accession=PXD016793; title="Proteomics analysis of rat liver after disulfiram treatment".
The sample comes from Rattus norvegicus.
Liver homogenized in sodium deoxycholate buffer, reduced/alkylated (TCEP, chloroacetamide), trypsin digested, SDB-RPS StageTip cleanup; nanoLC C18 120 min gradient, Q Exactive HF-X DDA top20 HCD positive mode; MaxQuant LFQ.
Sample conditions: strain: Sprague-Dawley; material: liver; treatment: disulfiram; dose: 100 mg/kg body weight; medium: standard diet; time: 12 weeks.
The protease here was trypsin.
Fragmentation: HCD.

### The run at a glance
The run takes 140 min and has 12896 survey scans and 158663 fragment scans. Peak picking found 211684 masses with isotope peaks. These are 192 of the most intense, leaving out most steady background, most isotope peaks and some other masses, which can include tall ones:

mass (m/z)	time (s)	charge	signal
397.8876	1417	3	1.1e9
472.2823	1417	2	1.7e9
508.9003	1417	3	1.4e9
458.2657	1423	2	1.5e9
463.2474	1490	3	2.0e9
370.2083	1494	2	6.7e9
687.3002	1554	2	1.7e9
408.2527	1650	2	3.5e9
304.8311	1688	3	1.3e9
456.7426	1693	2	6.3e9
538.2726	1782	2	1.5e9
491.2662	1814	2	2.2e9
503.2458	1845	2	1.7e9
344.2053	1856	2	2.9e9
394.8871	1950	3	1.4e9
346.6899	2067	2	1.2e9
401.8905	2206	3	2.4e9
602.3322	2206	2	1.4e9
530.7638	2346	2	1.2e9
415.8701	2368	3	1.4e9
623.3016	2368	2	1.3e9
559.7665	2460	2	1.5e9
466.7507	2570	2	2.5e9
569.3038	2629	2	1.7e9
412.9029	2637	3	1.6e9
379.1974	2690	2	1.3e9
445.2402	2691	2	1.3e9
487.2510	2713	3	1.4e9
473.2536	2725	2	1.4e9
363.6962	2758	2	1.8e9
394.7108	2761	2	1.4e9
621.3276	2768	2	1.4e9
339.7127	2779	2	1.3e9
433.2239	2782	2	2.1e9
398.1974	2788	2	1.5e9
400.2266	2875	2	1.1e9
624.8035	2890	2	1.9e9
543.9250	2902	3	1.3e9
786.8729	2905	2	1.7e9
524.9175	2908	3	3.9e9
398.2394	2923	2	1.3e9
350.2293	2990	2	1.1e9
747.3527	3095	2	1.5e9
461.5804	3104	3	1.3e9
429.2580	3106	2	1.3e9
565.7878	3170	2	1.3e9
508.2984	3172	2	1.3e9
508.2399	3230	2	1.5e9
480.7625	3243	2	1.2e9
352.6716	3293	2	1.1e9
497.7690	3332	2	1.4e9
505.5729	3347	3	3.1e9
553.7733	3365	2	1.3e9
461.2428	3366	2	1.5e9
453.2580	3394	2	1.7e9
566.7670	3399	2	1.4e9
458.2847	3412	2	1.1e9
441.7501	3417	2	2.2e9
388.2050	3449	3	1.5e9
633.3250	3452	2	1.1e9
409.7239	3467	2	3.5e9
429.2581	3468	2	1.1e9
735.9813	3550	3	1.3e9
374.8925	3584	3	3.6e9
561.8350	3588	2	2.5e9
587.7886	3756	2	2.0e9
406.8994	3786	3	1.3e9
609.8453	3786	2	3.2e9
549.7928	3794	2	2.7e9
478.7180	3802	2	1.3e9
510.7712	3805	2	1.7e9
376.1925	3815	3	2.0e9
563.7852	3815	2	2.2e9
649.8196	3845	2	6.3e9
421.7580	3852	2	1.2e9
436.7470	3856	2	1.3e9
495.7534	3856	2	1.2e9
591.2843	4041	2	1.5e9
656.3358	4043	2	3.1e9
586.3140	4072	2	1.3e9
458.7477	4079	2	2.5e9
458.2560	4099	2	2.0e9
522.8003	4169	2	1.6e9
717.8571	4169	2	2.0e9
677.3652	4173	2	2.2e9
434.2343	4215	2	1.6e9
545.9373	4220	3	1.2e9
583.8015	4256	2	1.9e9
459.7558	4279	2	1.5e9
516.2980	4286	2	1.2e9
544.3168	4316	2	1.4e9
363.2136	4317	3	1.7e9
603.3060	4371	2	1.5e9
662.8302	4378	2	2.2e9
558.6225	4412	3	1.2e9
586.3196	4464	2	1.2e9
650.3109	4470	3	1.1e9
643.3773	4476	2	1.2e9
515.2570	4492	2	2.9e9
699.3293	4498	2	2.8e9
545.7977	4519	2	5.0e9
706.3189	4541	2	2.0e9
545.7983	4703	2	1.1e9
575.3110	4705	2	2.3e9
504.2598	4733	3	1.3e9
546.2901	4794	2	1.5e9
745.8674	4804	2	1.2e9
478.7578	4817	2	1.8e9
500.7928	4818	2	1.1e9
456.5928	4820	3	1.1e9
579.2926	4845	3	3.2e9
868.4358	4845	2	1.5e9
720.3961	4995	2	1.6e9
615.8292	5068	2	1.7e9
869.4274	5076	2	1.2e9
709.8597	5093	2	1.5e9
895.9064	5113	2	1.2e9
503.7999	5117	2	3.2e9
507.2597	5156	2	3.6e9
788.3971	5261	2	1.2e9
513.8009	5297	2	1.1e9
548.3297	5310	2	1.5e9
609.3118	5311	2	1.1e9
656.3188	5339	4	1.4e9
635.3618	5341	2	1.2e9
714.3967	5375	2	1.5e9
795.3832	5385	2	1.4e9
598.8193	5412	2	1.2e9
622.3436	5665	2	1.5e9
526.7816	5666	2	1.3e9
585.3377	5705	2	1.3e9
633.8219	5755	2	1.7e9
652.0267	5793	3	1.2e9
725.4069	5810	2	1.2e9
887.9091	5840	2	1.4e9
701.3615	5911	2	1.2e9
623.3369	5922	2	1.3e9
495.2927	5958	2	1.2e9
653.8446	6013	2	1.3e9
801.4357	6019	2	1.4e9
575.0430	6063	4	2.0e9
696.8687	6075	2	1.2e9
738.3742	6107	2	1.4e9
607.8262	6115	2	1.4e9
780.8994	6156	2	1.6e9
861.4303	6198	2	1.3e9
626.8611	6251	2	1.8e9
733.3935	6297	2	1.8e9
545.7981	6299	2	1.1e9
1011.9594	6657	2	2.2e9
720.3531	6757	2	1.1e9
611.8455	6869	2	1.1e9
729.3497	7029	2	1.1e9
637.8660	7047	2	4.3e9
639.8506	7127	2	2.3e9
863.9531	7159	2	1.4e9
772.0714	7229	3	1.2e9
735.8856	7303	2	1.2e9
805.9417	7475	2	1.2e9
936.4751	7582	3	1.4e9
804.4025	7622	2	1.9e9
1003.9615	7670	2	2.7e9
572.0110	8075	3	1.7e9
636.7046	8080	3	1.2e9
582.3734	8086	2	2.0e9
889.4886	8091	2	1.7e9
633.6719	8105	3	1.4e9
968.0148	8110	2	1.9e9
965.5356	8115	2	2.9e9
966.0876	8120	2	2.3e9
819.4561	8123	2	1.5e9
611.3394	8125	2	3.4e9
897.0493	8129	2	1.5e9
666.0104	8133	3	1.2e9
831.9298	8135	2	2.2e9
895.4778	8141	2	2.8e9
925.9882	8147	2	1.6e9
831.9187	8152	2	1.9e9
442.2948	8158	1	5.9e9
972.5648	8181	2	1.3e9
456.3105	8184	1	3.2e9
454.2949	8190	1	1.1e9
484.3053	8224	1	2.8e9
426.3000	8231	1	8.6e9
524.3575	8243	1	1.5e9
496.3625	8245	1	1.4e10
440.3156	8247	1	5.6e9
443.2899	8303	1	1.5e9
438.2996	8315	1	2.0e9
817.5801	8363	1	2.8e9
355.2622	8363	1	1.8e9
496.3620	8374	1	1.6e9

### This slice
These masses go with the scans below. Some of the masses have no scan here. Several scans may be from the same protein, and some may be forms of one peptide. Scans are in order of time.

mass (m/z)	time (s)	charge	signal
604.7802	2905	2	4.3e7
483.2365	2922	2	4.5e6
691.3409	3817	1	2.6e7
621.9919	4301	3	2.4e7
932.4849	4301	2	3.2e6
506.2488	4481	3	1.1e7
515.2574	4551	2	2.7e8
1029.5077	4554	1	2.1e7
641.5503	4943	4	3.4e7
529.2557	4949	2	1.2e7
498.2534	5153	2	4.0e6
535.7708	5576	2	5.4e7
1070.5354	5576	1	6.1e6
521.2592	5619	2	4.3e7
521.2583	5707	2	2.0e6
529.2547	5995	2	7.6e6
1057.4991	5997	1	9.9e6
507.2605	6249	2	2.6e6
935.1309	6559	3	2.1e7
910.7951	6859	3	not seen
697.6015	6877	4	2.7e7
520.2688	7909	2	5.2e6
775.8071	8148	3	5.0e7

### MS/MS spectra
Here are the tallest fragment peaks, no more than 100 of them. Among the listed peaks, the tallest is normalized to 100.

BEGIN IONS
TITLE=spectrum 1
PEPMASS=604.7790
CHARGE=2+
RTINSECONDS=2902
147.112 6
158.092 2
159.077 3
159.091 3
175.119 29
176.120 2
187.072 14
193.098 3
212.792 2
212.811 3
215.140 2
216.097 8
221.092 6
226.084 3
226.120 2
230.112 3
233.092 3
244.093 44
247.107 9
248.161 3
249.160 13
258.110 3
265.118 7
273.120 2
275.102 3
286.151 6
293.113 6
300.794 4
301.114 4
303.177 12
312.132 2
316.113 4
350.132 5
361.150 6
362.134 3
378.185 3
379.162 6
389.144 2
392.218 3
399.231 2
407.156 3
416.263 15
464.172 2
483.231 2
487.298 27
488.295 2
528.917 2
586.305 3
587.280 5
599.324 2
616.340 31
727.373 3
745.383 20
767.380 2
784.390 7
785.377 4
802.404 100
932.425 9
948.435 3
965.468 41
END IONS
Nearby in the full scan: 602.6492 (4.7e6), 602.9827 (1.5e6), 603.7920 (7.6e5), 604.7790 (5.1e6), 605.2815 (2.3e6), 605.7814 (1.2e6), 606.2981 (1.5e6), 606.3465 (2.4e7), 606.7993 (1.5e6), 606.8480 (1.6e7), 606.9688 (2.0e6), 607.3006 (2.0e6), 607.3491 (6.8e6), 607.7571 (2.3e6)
Candidate peptides:
  GGEYGEEALQR 99%
Protein: Hemoglobin subunit alpha-1/2 (Hba1, P01946) (or a close relative)
Assigned peaks: y7 at 802.404, b3 at 244.093, y8 at 965.468, y5 at 616.340, y1 at 175.119, y4 at 487.298, y6 at 745.383, y3 at 416.263, GE internal at 187.072, y2 at 303.177, a3 at 216.097, y7-H2O at 784.390, EY-CO internal at 265.118, YG internal at 221.092, a4 at 379.162, EY internal at 293.113, y2-NH3 at 286.151, GEY internal at 350.132, GEE internal at 316.113, y7-NH3 at 785.377, GE-CO internal at 159.077, y6-H2O at 727.373, YG-CO internal at 193.098, b4 at 407.156, y8-NH3 at 948.435, EY-H2O internal at 275.102, b3-H2O at 226.084, b4-H2O at 389.144, b5 at 464.172, y1-NH3 at 158.092, y1 13C at 176.120, y3-NH3 at 399.231

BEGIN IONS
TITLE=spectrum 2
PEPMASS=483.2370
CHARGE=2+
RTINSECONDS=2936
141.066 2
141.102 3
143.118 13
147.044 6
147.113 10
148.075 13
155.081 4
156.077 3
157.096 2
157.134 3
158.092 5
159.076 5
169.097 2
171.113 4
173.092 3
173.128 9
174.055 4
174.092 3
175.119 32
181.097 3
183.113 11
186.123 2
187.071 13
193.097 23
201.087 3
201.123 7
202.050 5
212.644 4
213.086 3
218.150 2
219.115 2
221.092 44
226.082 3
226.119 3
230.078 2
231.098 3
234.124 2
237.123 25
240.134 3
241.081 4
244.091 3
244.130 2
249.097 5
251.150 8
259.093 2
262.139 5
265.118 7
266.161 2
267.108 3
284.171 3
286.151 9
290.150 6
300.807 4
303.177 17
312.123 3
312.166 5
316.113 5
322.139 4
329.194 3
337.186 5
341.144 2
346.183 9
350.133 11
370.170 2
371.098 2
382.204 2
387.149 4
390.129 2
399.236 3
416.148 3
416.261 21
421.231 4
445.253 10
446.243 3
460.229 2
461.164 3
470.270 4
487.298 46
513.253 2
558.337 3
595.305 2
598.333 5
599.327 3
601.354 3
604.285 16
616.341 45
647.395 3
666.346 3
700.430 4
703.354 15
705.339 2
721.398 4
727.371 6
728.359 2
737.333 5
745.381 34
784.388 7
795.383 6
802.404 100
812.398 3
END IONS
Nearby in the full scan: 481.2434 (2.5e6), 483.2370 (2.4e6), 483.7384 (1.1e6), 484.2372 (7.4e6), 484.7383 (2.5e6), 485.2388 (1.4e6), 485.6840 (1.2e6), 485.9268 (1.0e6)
Compared with scan 1, this peptide measures about 243.08 Da lighter. The peaks in common include that scan's y1, y2, y3, y4, y5, y6 and y7. Shifted by that mass: scan 1's b5 to 221.092 (b2 here).
Candidate peptides:
  YGEEALQR 99%
Protein: Hemoglobin subunit alpha-1/2 (Hba1, P01946) (or a close relative)
Assigned peaks: y7 at 802.404, y4 at 487.298, y5 at 616.341, b2 at 221.092, y6 at 745.381, y1 at 175.119, a2 at 193.097, y3 at 416.261, y2 at 303.177, GE internal at 187.071, b3 at 350.133, y2-NH3 at 286.151, y7-H2O at 784.388, y6-H2O at 727.371, y1-NH3 at 158.092, GE-CO internal at 159.076, GEE internal at 316.113, y5-H2O at 598.333, EE-H2O internal at 241.081, y4-NH3 at 470.270, GEEA internal at 387.149, a3 at 322.139, y3-NH3 at 399.236, EE-CO internal at 231.098, b4-H2O at 461.164, EA internal at 201.087, EA-CO internal at 173.092, EE internal at 259.093, y6-NH3 at 728.359

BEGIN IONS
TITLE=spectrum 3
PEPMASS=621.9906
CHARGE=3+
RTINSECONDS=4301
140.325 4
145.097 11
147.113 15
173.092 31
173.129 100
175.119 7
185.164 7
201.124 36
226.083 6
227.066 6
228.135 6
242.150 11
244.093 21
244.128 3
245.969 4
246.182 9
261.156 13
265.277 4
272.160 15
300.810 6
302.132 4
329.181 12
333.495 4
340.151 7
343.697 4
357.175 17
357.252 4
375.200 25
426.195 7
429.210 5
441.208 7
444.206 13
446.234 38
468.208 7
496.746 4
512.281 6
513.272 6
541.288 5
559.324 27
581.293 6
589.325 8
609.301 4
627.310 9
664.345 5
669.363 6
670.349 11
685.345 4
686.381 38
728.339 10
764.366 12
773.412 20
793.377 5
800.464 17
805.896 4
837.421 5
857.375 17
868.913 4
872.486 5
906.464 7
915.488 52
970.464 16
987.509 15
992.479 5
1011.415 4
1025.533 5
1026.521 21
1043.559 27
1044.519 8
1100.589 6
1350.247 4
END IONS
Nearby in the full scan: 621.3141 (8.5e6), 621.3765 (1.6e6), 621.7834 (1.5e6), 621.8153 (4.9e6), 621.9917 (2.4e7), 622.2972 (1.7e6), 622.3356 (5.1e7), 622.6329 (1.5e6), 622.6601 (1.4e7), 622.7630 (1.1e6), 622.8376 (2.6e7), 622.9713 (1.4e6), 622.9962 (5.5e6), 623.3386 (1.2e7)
Candidate peptides:
  KTYFSHIDVSPGSAQVK 99%
Protein: Hemoglobin subunit alpha-1/2 (Hba1, P01946) (or a close relative)
Assigned peaks: y7 at 686.381, b3-H2O at 375.200, y8 at 773.412, y10 at 987.509, y1 at 147.113, b6 at 764.366, b5 at 627.310, y2 at 246.182, y6 at 589.325, PGSAQ internal at 441.208, y11 at 1100.589, y7-NH3 at 669.363, b10-NH3²⁺ at 581.293, y9 at 872.486, b8 at 992.479, b5-H2O at 609.301, y7²⁺ at 343.697, DVS internal at 302.132, b8²⁺ at 496.746

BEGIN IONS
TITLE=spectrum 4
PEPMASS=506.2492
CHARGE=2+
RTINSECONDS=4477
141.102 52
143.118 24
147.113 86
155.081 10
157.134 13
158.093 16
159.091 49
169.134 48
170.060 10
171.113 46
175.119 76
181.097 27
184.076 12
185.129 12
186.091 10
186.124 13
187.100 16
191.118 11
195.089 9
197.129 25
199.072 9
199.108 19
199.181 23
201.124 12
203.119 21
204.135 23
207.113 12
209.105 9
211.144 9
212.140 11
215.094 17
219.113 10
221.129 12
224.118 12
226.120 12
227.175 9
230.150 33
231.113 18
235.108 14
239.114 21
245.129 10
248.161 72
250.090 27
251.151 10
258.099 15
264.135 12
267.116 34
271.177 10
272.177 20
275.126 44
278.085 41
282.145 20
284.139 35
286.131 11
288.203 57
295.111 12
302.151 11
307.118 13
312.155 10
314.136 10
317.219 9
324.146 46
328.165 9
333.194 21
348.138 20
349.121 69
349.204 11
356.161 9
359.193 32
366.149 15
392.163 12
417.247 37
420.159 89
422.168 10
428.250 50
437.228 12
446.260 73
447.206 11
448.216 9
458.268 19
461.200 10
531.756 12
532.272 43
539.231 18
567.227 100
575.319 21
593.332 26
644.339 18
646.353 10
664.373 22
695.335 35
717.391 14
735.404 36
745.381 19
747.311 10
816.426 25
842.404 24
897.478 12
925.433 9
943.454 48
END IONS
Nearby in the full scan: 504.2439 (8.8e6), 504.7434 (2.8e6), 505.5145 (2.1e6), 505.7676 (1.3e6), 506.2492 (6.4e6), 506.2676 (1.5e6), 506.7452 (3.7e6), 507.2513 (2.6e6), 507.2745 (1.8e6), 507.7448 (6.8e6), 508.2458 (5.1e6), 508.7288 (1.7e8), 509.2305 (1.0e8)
Candidate peptides: unidentified

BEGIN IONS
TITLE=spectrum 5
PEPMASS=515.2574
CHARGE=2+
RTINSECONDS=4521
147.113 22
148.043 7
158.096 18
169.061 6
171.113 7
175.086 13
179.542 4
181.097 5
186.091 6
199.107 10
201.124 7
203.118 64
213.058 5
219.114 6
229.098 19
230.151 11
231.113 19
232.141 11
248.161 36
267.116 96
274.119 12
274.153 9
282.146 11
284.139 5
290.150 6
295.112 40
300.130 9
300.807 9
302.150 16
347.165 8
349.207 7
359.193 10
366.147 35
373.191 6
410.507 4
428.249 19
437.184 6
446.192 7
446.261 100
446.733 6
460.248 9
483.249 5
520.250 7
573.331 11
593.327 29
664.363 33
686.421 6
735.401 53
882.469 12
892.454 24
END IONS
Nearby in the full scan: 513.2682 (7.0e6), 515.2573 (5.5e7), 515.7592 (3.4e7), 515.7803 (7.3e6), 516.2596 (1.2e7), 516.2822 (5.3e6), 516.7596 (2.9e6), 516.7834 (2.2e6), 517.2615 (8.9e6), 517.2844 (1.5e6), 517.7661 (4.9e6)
Candidate peptides:
  M(+15.99)FAAFPTTK 99%
Protein: Hemoglobin subunit alpha-1/2 (Hba1, P01946) (or a close relative)
Assigned peaks: y4 at 446.261, a2 at 267.116, y7 at 735.401, b2 at 295.112, y2 at 248.161, b3 at 366.147, y6 at 664.363, y5 at 593.327, y1 at 147.113, y4-H2O at 428.249, b2-CH4SO at 231.113, b3-CH4SO at 302.150, y8 at 882.469, y2-H2O at 230.151, PT internal at 199.107, PT-CO internal at 171.113, y3 at 349.207, FA internal at 219.114, FAA internal at 290.150, b4 at 437.184, PT-H2O internal at 181.097
Likely also present: EGASILLDGR [z=2] - y2 at 232.141, y3 at 347.165, y4 at 460.248, y5 at 573.331, y6 at 686.421

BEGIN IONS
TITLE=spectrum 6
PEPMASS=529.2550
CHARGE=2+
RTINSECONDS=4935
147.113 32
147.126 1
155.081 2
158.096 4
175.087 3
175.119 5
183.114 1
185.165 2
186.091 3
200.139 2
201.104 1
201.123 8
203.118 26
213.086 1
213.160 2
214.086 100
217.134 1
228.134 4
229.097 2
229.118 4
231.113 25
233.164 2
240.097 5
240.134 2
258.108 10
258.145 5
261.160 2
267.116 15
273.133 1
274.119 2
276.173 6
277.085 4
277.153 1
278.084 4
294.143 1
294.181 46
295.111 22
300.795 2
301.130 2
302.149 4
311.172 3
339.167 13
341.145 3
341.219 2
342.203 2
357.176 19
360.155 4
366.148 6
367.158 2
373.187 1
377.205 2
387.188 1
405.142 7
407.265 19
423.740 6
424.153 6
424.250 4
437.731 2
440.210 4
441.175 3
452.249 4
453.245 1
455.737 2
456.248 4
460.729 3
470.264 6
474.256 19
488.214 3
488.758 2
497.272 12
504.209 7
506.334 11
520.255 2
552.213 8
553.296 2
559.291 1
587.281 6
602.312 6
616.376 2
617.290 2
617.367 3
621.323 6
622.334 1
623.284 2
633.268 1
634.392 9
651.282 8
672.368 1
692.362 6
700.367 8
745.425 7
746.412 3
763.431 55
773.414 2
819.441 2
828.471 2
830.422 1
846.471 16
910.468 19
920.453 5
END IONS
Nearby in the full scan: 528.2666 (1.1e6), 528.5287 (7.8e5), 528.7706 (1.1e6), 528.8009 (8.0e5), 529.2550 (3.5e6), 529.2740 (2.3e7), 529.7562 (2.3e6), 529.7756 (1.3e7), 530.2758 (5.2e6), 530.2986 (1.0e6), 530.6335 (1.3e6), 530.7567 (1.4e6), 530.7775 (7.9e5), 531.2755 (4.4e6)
Relative to scan 5, the neutral mass is about 28.00 Da heavier. The peaks in common include scan 5's b2, b3 and y1. Shifted by that mass: that scan's y3 to 377.205, y4 to 474.256, y5 to 621.323, y6 to 692.362, y8 to 910.468.
Candidate peptides:
  M(+15.99)FAAFPTT(+27.99)K 70%
  M(+15.99)FAAFPT(+27.99)TK 15%
Positional isomers that this scan does not fully resolve.
Protein: Hemoglobin subunit alpha-1/2 (Hba1, P01946) (or a close relative)
Assigned peaks, taking the likeliest candidate: y1 at 147.113, b2-CH4SO at 231.113, b2 at 295.111, y4 at 474.256, y8 at 910.468, a2 at 267.116, y6 at 692.362, b3 at 366.148, y5 at 621.323, y2-H2O at 258.145, b3-CH4SO at 302.149, y4-H2O at 456.248, y4-NH3²⁺ at 229.118, y8²⁺ at 455.737, p-H2O²⁺ at 520.255, y3 at 377.205, b4-CH4SO at 373.187

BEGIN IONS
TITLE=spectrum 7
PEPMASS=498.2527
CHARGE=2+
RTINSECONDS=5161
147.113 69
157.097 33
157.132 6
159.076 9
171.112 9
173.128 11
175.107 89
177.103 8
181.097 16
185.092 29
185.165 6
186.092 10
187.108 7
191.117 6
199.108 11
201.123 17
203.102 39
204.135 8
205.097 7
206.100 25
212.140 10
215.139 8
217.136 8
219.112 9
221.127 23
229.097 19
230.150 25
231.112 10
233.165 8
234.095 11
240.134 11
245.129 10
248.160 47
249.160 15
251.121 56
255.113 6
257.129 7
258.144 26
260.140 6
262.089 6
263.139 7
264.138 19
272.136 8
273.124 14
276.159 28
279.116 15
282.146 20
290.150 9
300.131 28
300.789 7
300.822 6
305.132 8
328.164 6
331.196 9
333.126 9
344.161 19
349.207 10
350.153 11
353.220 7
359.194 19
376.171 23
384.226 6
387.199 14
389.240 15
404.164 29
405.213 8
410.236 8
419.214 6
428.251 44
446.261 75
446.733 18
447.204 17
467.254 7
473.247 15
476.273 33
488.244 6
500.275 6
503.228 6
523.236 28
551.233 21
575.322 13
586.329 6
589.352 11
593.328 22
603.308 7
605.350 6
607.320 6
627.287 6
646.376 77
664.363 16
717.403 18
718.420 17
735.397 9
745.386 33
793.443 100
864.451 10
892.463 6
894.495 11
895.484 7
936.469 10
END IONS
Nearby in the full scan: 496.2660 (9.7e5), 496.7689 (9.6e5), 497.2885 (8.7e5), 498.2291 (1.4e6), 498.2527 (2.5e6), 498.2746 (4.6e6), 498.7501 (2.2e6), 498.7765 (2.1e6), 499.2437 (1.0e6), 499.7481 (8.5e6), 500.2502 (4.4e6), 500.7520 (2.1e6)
Candidate peptides: none found

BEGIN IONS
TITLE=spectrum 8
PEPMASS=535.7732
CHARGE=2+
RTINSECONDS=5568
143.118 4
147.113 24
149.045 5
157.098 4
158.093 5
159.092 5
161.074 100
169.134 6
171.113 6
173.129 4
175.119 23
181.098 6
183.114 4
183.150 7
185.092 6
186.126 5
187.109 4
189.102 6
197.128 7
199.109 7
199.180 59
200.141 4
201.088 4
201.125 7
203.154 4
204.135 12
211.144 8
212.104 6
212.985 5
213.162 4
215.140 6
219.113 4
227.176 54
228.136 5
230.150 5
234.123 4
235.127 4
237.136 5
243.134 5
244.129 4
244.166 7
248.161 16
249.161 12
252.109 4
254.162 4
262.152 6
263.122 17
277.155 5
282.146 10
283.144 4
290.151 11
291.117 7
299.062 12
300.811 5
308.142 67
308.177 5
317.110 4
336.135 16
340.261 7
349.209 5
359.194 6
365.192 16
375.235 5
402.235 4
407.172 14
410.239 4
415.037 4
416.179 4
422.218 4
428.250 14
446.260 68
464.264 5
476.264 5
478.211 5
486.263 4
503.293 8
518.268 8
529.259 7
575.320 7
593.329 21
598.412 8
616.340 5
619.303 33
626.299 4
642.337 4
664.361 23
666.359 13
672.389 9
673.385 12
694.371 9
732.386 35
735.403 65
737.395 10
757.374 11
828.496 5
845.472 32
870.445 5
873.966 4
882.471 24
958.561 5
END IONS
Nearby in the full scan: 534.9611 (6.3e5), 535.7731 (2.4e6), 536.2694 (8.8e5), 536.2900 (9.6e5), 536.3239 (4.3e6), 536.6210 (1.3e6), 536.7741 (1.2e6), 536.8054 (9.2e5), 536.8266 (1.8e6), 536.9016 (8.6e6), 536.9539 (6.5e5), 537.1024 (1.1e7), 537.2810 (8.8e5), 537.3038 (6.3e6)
Relative to scan 5, this peptide measures about 41.03 Da heavier. Recurring here: that scan's y1, y2, y3, y4, y5, y6, y7 and y8. Shifted by that mass: that scan's b2 to 336.135, b3 to 407.172, b4 to 478.211.
Candidate peptides:
  (+57.02)-MFAAFPTTK 85%
  none of these 15%
Protein: Hemoglobin subunit alpha-1/2 (Hba1, P01946) (or a close relative)
Assigned peaks: a1 at 161.074, y4 at 446.260, a2 at 308.142, y7 at 735.403, y8 at 882.471, y1 at 147.113, y6 at 664.361, y5 at 593.329, y2 at 248.161, b2 at 336.135, b3 at 407.172, y4-H2O at 428.250, FAA internal at 290.151, y5-H2O at 575.320, PT internal at 199.109, PT-H2O internal at 181.098, PT-CO internal at 171.113, b4 at 478.211, y3 at 349.209, y2-H2O at 230.150, FA internal at 219.113

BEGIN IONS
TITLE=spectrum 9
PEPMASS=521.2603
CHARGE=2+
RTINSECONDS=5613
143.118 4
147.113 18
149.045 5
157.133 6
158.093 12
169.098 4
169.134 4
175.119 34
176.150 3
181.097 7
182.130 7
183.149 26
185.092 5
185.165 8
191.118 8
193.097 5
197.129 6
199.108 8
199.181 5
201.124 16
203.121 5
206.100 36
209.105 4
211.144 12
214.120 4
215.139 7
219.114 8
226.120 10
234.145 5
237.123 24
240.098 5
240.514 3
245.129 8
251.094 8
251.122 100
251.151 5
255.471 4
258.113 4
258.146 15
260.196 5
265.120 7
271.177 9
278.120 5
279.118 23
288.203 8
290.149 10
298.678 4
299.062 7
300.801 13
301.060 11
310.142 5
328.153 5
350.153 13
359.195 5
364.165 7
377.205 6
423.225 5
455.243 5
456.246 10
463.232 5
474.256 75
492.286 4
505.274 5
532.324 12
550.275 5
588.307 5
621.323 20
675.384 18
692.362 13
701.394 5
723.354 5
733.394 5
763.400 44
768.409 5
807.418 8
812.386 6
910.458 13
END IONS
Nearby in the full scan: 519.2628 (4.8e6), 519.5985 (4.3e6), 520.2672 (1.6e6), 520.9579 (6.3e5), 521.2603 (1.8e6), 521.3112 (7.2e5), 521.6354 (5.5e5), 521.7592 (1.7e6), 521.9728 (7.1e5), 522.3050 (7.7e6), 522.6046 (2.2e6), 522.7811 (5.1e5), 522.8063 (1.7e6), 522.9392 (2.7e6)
Candidate peptides:
  MFAAFPTT(+27.99)K 60%
  MFAAFPT(+27.99)TK 30%
Positional isomers that this scan does not fully resolve.
Protein: Hemoglobin subunit alpha-1/2 (Hba1, P01946) (or a close relative)
Assigned peaks, taking the likeliest candidate: a2 at 251.122, y4 at 474.256, y7 at 763.400, b2 at 279.118, y5 at 621.323, y1 at 147.113, y2-H2O at 258.146, y6 at 692.362, y8 at 910.458, b3 at 350.153, FAA internal at 290.149, y4-H2O at 456.246, FA-CO internal at 191.118, PT internal at 199.108, FP internal at 245.129, FA internal at 219.114, PT-H2O internal at 181.097, y3 at 377.205, y3-H2O at 359.195, PTT(+27.99)-H2O internal at 310.142, PTT(+27.99) internal at 328.153

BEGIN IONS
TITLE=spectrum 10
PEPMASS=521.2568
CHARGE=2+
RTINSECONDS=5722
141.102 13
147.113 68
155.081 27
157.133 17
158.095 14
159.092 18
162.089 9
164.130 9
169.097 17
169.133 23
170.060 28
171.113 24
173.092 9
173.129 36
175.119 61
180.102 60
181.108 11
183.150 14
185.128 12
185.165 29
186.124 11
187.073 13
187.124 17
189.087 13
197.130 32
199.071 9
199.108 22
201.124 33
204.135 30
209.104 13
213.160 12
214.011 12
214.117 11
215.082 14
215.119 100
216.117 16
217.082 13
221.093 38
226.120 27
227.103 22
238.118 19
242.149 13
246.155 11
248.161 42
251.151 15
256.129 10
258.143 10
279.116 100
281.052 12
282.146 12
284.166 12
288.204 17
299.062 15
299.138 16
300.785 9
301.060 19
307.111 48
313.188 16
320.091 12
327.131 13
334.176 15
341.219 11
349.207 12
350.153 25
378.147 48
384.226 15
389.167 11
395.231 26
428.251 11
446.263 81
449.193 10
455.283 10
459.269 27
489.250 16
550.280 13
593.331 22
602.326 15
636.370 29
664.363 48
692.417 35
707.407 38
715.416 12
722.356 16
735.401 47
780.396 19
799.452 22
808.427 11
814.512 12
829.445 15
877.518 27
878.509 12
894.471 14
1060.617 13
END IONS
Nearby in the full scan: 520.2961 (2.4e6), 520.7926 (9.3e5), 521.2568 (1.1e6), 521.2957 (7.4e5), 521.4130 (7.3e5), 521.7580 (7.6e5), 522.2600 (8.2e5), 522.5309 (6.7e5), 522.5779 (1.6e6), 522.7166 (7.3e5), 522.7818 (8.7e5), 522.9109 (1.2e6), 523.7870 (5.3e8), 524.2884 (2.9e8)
Against scan 8, the neutral mass is about 29.03 Da lighter. Recurring here: scan 8's y1, y2, y3, y4, y5, y6 and y7. Moved by the same mass: that scan's b3 to 378.147.
Candidate peptides:
  (+27.99)-MFAAFPTTK 85%
  none of these 15%
Protein: Hemoglobin subunit alpha-1/2 (Hba1, P01946) (or a close relative)
Assigned peaks: a2 at 279.116, y4-NH3²⁺ at 215.119, y4 at 446.263, y1 at 147.113, b2 at 307.111, b3 at 378.147, y6 at 664.363, y7 at 735.401, y2 at 248.161, a3 at 350.153, y5 at 593.331, y3 at 349.207, y4-H2O at 428.251, b4 at 449.193

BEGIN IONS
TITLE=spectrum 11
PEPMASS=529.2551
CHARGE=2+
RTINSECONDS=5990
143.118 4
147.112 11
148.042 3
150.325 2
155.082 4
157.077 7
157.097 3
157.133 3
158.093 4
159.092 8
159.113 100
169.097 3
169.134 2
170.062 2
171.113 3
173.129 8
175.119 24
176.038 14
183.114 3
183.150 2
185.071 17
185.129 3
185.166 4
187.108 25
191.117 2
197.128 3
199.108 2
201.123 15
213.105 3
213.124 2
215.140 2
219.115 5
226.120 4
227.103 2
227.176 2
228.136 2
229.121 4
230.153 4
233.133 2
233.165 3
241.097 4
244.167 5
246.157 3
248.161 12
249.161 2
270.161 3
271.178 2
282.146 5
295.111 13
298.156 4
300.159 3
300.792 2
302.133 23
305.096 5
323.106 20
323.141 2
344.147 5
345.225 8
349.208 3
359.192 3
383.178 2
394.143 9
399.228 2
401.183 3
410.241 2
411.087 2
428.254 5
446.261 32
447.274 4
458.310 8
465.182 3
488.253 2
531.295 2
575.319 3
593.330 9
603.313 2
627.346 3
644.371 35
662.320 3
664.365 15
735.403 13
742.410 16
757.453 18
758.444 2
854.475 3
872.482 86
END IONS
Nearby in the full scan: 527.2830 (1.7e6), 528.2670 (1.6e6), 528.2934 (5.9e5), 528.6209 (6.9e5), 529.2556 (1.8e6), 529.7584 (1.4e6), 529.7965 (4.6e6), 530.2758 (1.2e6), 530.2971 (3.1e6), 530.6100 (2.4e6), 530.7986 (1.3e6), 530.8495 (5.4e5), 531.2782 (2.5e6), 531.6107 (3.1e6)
Relative to scan 10, the neutral mass is about 16.00 Da heavier. The peaks in common include that scan's y1, y2, y3, y4, y5, y6 and y7. Moved by the same mass: scan 10's b2 to 323.106, b3 to 394.143, b4 to 465.182.
Candidate peptides:
  (+27.99)-M(+15.99)FAAFPTTK 90%
Protein: Hemoglobin subunit alpha-1/2 (Hba1, P01946) (or a close relative)
Assigned peaks: y4 at 446.261, b2 at 323.106, y6 at 664.365, b1 at 176.038, a2 at 295.111, y7 at 735.403, y2 at 248.161, y1 at 147.112, y5 at 593.330, b3 at 394.143, y4-H2O at 428.254, b2-H2O at 305.096, y2-H2O at 230.153, b4-CH4SO at 401.183, y5-H2O at 575.319, y3 at 349.208, a1 at 148.042, b4 at 465.182

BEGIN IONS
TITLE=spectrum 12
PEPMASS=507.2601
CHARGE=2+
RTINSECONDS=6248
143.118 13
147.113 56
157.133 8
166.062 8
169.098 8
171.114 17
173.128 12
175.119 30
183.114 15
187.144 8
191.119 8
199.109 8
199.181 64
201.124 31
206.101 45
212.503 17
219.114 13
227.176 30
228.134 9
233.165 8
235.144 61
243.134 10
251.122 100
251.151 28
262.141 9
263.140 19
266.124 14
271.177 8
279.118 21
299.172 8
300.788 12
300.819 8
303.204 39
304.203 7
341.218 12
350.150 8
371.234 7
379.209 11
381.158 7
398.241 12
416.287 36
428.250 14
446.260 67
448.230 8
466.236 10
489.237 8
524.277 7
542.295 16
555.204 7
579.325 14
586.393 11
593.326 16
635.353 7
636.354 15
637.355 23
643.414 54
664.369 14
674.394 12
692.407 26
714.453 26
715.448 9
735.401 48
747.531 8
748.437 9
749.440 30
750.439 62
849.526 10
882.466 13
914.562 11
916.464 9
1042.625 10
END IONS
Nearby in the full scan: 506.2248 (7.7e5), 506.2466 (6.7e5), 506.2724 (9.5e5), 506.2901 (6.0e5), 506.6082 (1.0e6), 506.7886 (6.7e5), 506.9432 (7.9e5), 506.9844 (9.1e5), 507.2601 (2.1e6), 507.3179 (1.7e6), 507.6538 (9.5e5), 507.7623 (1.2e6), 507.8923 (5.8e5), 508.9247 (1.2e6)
Against scan 8, the neutral mass is about 57.03 Da lighter. Recurring here: that scan's y1, y4, y5, y6, y7 and y8. Moved by the same mass: that scan's b3 to 350.150.
Candidate peptides:
  MFAAFPTTK 99%
Protein: Hemoglobin subunit alpha-1/2 (Hba1, P01946) (or a close relative)
Assigned peaks: a2 at 251.122, y4 at 446.260, y1 at 147.113, y7 at 735.401, b2 at 279.118, y5 at 593.326, y6 at 664.369, y4-H2O at 428.250, y8 at 882.466, b3 at 350.150
Likely also present: LLIHQSLAGGIIGVK [z=3] - b2 at 227.176, y3 at 303.204, y4 at 416.287, y6 at 586.393, y7 at 643.414, b6 at 692.407, y8 at 714.453, y10 at 914.562, y11 at 1042.625

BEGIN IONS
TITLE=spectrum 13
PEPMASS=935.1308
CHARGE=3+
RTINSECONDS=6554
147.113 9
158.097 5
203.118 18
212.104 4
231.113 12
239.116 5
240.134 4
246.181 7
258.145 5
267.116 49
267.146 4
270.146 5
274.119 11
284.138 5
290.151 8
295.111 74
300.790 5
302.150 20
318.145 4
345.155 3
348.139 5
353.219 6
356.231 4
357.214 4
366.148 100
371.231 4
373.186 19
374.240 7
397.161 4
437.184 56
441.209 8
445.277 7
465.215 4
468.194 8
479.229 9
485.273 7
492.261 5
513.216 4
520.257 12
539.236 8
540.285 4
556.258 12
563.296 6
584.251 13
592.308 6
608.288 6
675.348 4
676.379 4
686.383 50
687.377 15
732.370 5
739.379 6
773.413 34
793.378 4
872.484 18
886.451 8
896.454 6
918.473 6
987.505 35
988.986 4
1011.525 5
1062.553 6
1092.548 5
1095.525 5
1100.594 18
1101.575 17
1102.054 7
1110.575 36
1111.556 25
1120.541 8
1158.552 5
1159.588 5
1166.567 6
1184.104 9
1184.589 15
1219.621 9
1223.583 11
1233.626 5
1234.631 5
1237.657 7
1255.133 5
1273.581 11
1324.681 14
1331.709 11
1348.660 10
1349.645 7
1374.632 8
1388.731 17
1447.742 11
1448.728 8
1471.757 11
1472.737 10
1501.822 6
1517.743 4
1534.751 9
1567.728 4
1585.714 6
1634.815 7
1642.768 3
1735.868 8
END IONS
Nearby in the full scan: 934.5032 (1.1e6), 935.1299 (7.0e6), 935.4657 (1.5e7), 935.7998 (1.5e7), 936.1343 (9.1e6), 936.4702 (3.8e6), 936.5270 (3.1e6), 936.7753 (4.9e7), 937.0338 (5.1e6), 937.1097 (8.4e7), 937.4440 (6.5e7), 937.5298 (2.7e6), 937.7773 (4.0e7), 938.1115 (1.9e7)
Against scan 5, the neutral mass is about 1773.87 Da heavier. Recurring here: scan 5's b2, b3, b4 and y1.
Candidate peptides:
  M(+15.99)FAAFPTTK(+57.02)TYFSHIDVSPGSAQVK 70%
  none of these 30%
Protein: Hemoglobin subunit alpha-1/2 (Hba1, P01946) (or a close relative), if the peptide is right
Assigned peaks: b3 at 366.148, b2 at 295.111, b4 at 437.184, y7 at 686.383, a2 at 267.116, y20²⁺ at 1110.575, y10 at 987.505, y8 at 773.413, b3-CH4SO at 302.150, b4-CH4SO at 373.186, y9 at 872.484, y11 at 1100.594, y20-H2O²⁺ at 1101.575, y13 at 1324.681, b5 at 584.251, a5 at 556.258, b2-CH4SO at 231.113, b5-CH4SO at 520.257, y14 at 1471.757, y21²⁺ at 1184.104, y1 at 147.113, y22²⁺ at 1219.621, PGSAQ internal at 441.209, FAA internal at 290.151, y16 at 1735.868, y12 at 1237.657, y20-NH3²⁺ at 1102.054, y2 at 246.181, y4 at 445.277, PTTK(+57.02) internal at 485.273, y3 at 374.240, y15 at 1634.815, y5-NH3²⁺ at 258.145, b3-H2O at 348.139, y23²⁺ at 1255.133, y18²⁺ at 1011.525, y3-NH3 at 357.214, y3-H2O at 356.231

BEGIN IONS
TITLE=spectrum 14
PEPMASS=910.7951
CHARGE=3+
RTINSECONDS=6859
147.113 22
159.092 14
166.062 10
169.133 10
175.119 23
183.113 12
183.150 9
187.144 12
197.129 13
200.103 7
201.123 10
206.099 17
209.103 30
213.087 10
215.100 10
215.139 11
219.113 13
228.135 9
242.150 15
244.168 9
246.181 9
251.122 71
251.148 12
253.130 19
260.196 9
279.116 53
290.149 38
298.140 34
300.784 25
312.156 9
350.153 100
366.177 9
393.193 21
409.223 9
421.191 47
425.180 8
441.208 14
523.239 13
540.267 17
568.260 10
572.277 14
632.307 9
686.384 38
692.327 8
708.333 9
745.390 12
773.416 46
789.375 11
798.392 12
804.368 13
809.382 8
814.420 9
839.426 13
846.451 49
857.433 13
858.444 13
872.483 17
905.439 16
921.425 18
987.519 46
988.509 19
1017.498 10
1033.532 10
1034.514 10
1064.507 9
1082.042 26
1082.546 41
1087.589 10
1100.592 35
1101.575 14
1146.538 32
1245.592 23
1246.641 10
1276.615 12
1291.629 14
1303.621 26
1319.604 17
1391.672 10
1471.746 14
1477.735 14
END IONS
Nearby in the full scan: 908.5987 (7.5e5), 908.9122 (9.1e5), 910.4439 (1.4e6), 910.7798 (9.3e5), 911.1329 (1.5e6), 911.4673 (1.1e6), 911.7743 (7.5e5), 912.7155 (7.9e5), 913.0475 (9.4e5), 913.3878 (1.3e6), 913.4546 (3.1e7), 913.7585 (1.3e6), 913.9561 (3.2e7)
Compared with scan 3, this peptide measures about 866.41 Da heavier. Shared peaks include scan 3's y1, y2, y7, y8, y9, y10 and y11.
Candidate peptides:
  MFAAFPTTKTYFSHIDVSPGSAQVK 99%
Protein: Hemoglobin subunit alpha-1/2 (Hba1, P01946) (or a close relative)
Assigned peaks: b3 at 350.153, a2 at 251.122, b2 at 279.116, b4 at 421.191, y8 at 773.416, y10 at 987.519, FAA internal at 290.149, y7 at 686.384, y11 at 1100.592, y1 at 147.113, a4 at 393.193, b16-NH3²⁺ at 921.425, y9 at 872.483, b10-NH3²⁺ at 540.267, y14 at 1471.746, PGSAQ internal at 441.208, y19²⁺ at 1033.532, b5 at 568.260, HID internal at 366.177, y2 at 246.181

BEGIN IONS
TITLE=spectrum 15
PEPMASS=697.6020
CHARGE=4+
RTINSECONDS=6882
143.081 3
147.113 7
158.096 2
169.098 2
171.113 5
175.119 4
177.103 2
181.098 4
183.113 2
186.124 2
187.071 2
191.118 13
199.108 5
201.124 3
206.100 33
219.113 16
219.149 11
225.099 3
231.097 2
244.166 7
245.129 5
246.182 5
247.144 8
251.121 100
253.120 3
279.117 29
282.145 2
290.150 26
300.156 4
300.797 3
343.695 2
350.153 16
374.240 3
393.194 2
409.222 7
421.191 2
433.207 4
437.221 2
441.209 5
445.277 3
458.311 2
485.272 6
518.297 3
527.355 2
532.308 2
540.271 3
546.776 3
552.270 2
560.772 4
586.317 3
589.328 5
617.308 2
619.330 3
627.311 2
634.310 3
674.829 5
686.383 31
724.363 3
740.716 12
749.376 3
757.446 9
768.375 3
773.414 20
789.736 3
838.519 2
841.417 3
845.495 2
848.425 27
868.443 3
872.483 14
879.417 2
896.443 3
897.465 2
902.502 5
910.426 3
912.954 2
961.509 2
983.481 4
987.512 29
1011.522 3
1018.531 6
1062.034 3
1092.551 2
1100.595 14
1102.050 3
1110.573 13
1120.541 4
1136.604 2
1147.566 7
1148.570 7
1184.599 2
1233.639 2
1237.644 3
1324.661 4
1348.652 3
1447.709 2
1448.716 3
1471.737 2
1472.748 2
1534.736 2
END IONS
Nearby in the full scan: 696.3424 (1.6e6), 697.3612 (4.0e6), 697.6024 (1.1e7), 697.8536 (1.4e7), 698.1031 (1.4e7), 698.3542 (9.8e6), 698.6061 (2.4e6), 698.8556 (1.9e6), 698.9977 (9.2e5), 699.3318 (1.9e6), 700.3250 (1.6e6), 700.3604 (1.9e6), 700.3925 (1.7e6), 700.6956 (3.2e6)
Compared with scan 14, this peptide measures about 57.02 Da heavier. The peaks in common include that scan's y1, y2, y7, y8, y9, y10, y11 and y14. Shifted by that mass, divided by the ion's charge: that scan's y19²⁺ to 1062.034.
Candidate peptides:
  MFAAFPTTK(+57.02)TYFSHIDVSPGSAQVK 70%
  none of these 30%
Protein: Hemoglobin subunit alpha-1/2 (Hba1, P01946) (or a close relative), if the peptide is right
Assigned peaks: a2 at 251.121, y7 at 686.383, y10 at 987.512, b2 at 279.117, FAA internal at 290.150, y8 at 773.414, FA internal at 219.113, b3 at 350.153, y9 at 872.483, y11 at 1100.595, FA-CO internal at 191.118, y20²⁺ at 1110.573, y20³⁺ at 740.716, y1 at 147.113, PTTK(+57.02) internal at 485.272, PGSAQ internal at 441.209, PT-CO internal at 171.113, FP internal at 245.129, PT internal at 199.108, y2 at 246.182, y6 at 589.328, PT-H2O internal at 181.098, PTT internal at 300.156, y16²⁺ at 868.443, y19²⁺ at 1062.034, AA internal at 143.081, y21³⁺ at 789.736, y4 at 445.277, y12²⁺ at 619.330, y12 at 1237.644, y20-NH3²⁺ at 1102.050, y3 at 374.240, SH internal at 225.099, y18²⁺ at 1011.522, PTTK(+57.02)T internal at 586.317, y14 13C at 1472.748, PTT-H2O internal at 282.145, y7²⁺ at 343.695, FAAF internal at 437.221, b4 at 421.191, a4 at 393.194, y14 at 1471.737, y5 at 532.308

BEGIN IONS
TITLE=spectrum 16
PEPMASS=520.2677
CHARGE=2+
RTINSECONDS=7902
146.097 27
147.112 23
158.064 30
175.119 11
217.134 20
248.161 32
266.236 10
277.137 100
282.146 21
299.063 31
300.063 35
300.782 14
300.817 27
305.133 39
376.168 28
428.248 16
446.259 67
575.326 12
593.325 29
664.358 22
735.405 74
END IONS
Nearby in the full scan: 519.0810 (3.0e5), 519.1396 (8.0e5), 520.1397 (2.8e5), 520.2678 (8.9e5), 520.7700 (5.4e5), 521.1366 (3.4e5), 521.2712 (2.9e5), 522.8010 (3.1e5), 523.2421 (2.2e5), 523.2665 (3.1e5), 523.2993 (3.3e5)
Against scan 12, the neutral mass is about 26.02 Da heavier. Shared peaks include scan 12's y1, y4, y5, y6 and y7. Moved by the same mass: scan 12's b2 to 305.133, b3 to 376.168.
Candidate peptides:
  (+26.02)-MFAAFPTTK 90%
Protein: Hemoglobin subunit alpha-1/2 (Hba1, P01946) (or a close relative)
Assigned peaks: a2 at 277.137, y7 at 735.405, y4 at 446.259, b2 at 305.133, y2 at 248.161, b1 at 158.064, y5 at 593.325, b3 at 376.168, y1 at 147.112, y6 at 664.358, y4-H2O at 428.248, y5-H2O at 575.326

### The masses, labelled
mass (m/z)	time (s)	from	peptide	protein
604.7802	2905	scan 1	GGEYGEEALQR	Hba1 (or a close relative)
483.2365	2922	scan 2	YGEEALQR	Hba1 (or a close relative)
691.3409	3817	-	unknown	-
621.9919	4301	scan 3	KTYFSHIDVSPGSAQVK	Hba1 (or a close relative)
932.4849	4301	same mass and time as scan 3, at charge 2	KTYFSHIDVSPGSAQVK	Hba1 (or a close relative)
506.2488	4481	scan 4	unknown	-
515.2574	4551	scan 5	M(+15.99)FAAFPTTK	Hba1 (or a close relative)
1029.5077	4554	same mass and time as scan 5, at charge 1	M(+15.99)FAAFPTTK	Hba1 (or a close relative)
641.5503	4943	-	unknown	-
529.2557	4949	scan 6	M(+15.99)FAAFPTT(+27.99)K (site uncertain)	Hba1 (or a close relative)
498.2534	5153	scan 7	unknown	-
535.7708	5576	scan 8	(+57.02)-MFAAFPTTK	Hba1 (or a close relative)
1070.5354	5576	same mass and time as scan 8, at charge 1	(+57.02)-MFAAFPTTK	Hba1 (or a close relative)
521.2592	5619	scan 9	MFAAFPTT(+27.99)K (site uncertain)	Hba1 (or a close relative)
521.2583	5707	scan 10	(+27.99)-MFAAFPTTK	Hba1 (or a close relative)
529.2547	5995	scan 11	(+27.99)-M(+15.99)FAAFPTTK	Hba1 (or a close relative)
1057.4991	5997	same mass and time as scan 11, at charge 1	(+27.99)-M(+15.99)FAAFPTTK	Hba1 (or a close relative)
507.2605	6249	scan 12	MFAAFPTTK	Hba1 (or a close relative)
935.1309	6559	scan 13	M(+15.99)FAAFPTTK(+57.02)TYFSHIDVSPGSAQVK (uncertain)	Hba1 (or a close relative), if the peptide is right
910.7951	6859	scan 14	MFAAFPTTKTYFSHIDVSPGSAQVK	Hba1 (or a close relative)
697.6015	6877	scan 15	MFAAFPTTK(+57.02)TYFSHIDVSPGSAQVK (uncertain)	Hba1 (or a close relative), if the peptide is right
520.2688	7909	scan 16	(+26.02)-MFAAFPTTK	Hba1 (or a close relative)
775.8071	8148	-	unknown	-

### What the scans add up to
- Scans 1, 2, 3, 5, 6, 8, 9, 10, 11, 12, 14 and 16: 5 peptides of Hemoglobin subunit alpha-1/2 (Hba1, P01946). These scans cover residues 22-57 of its 142 residues. Scans 13 and 15 may belong here too.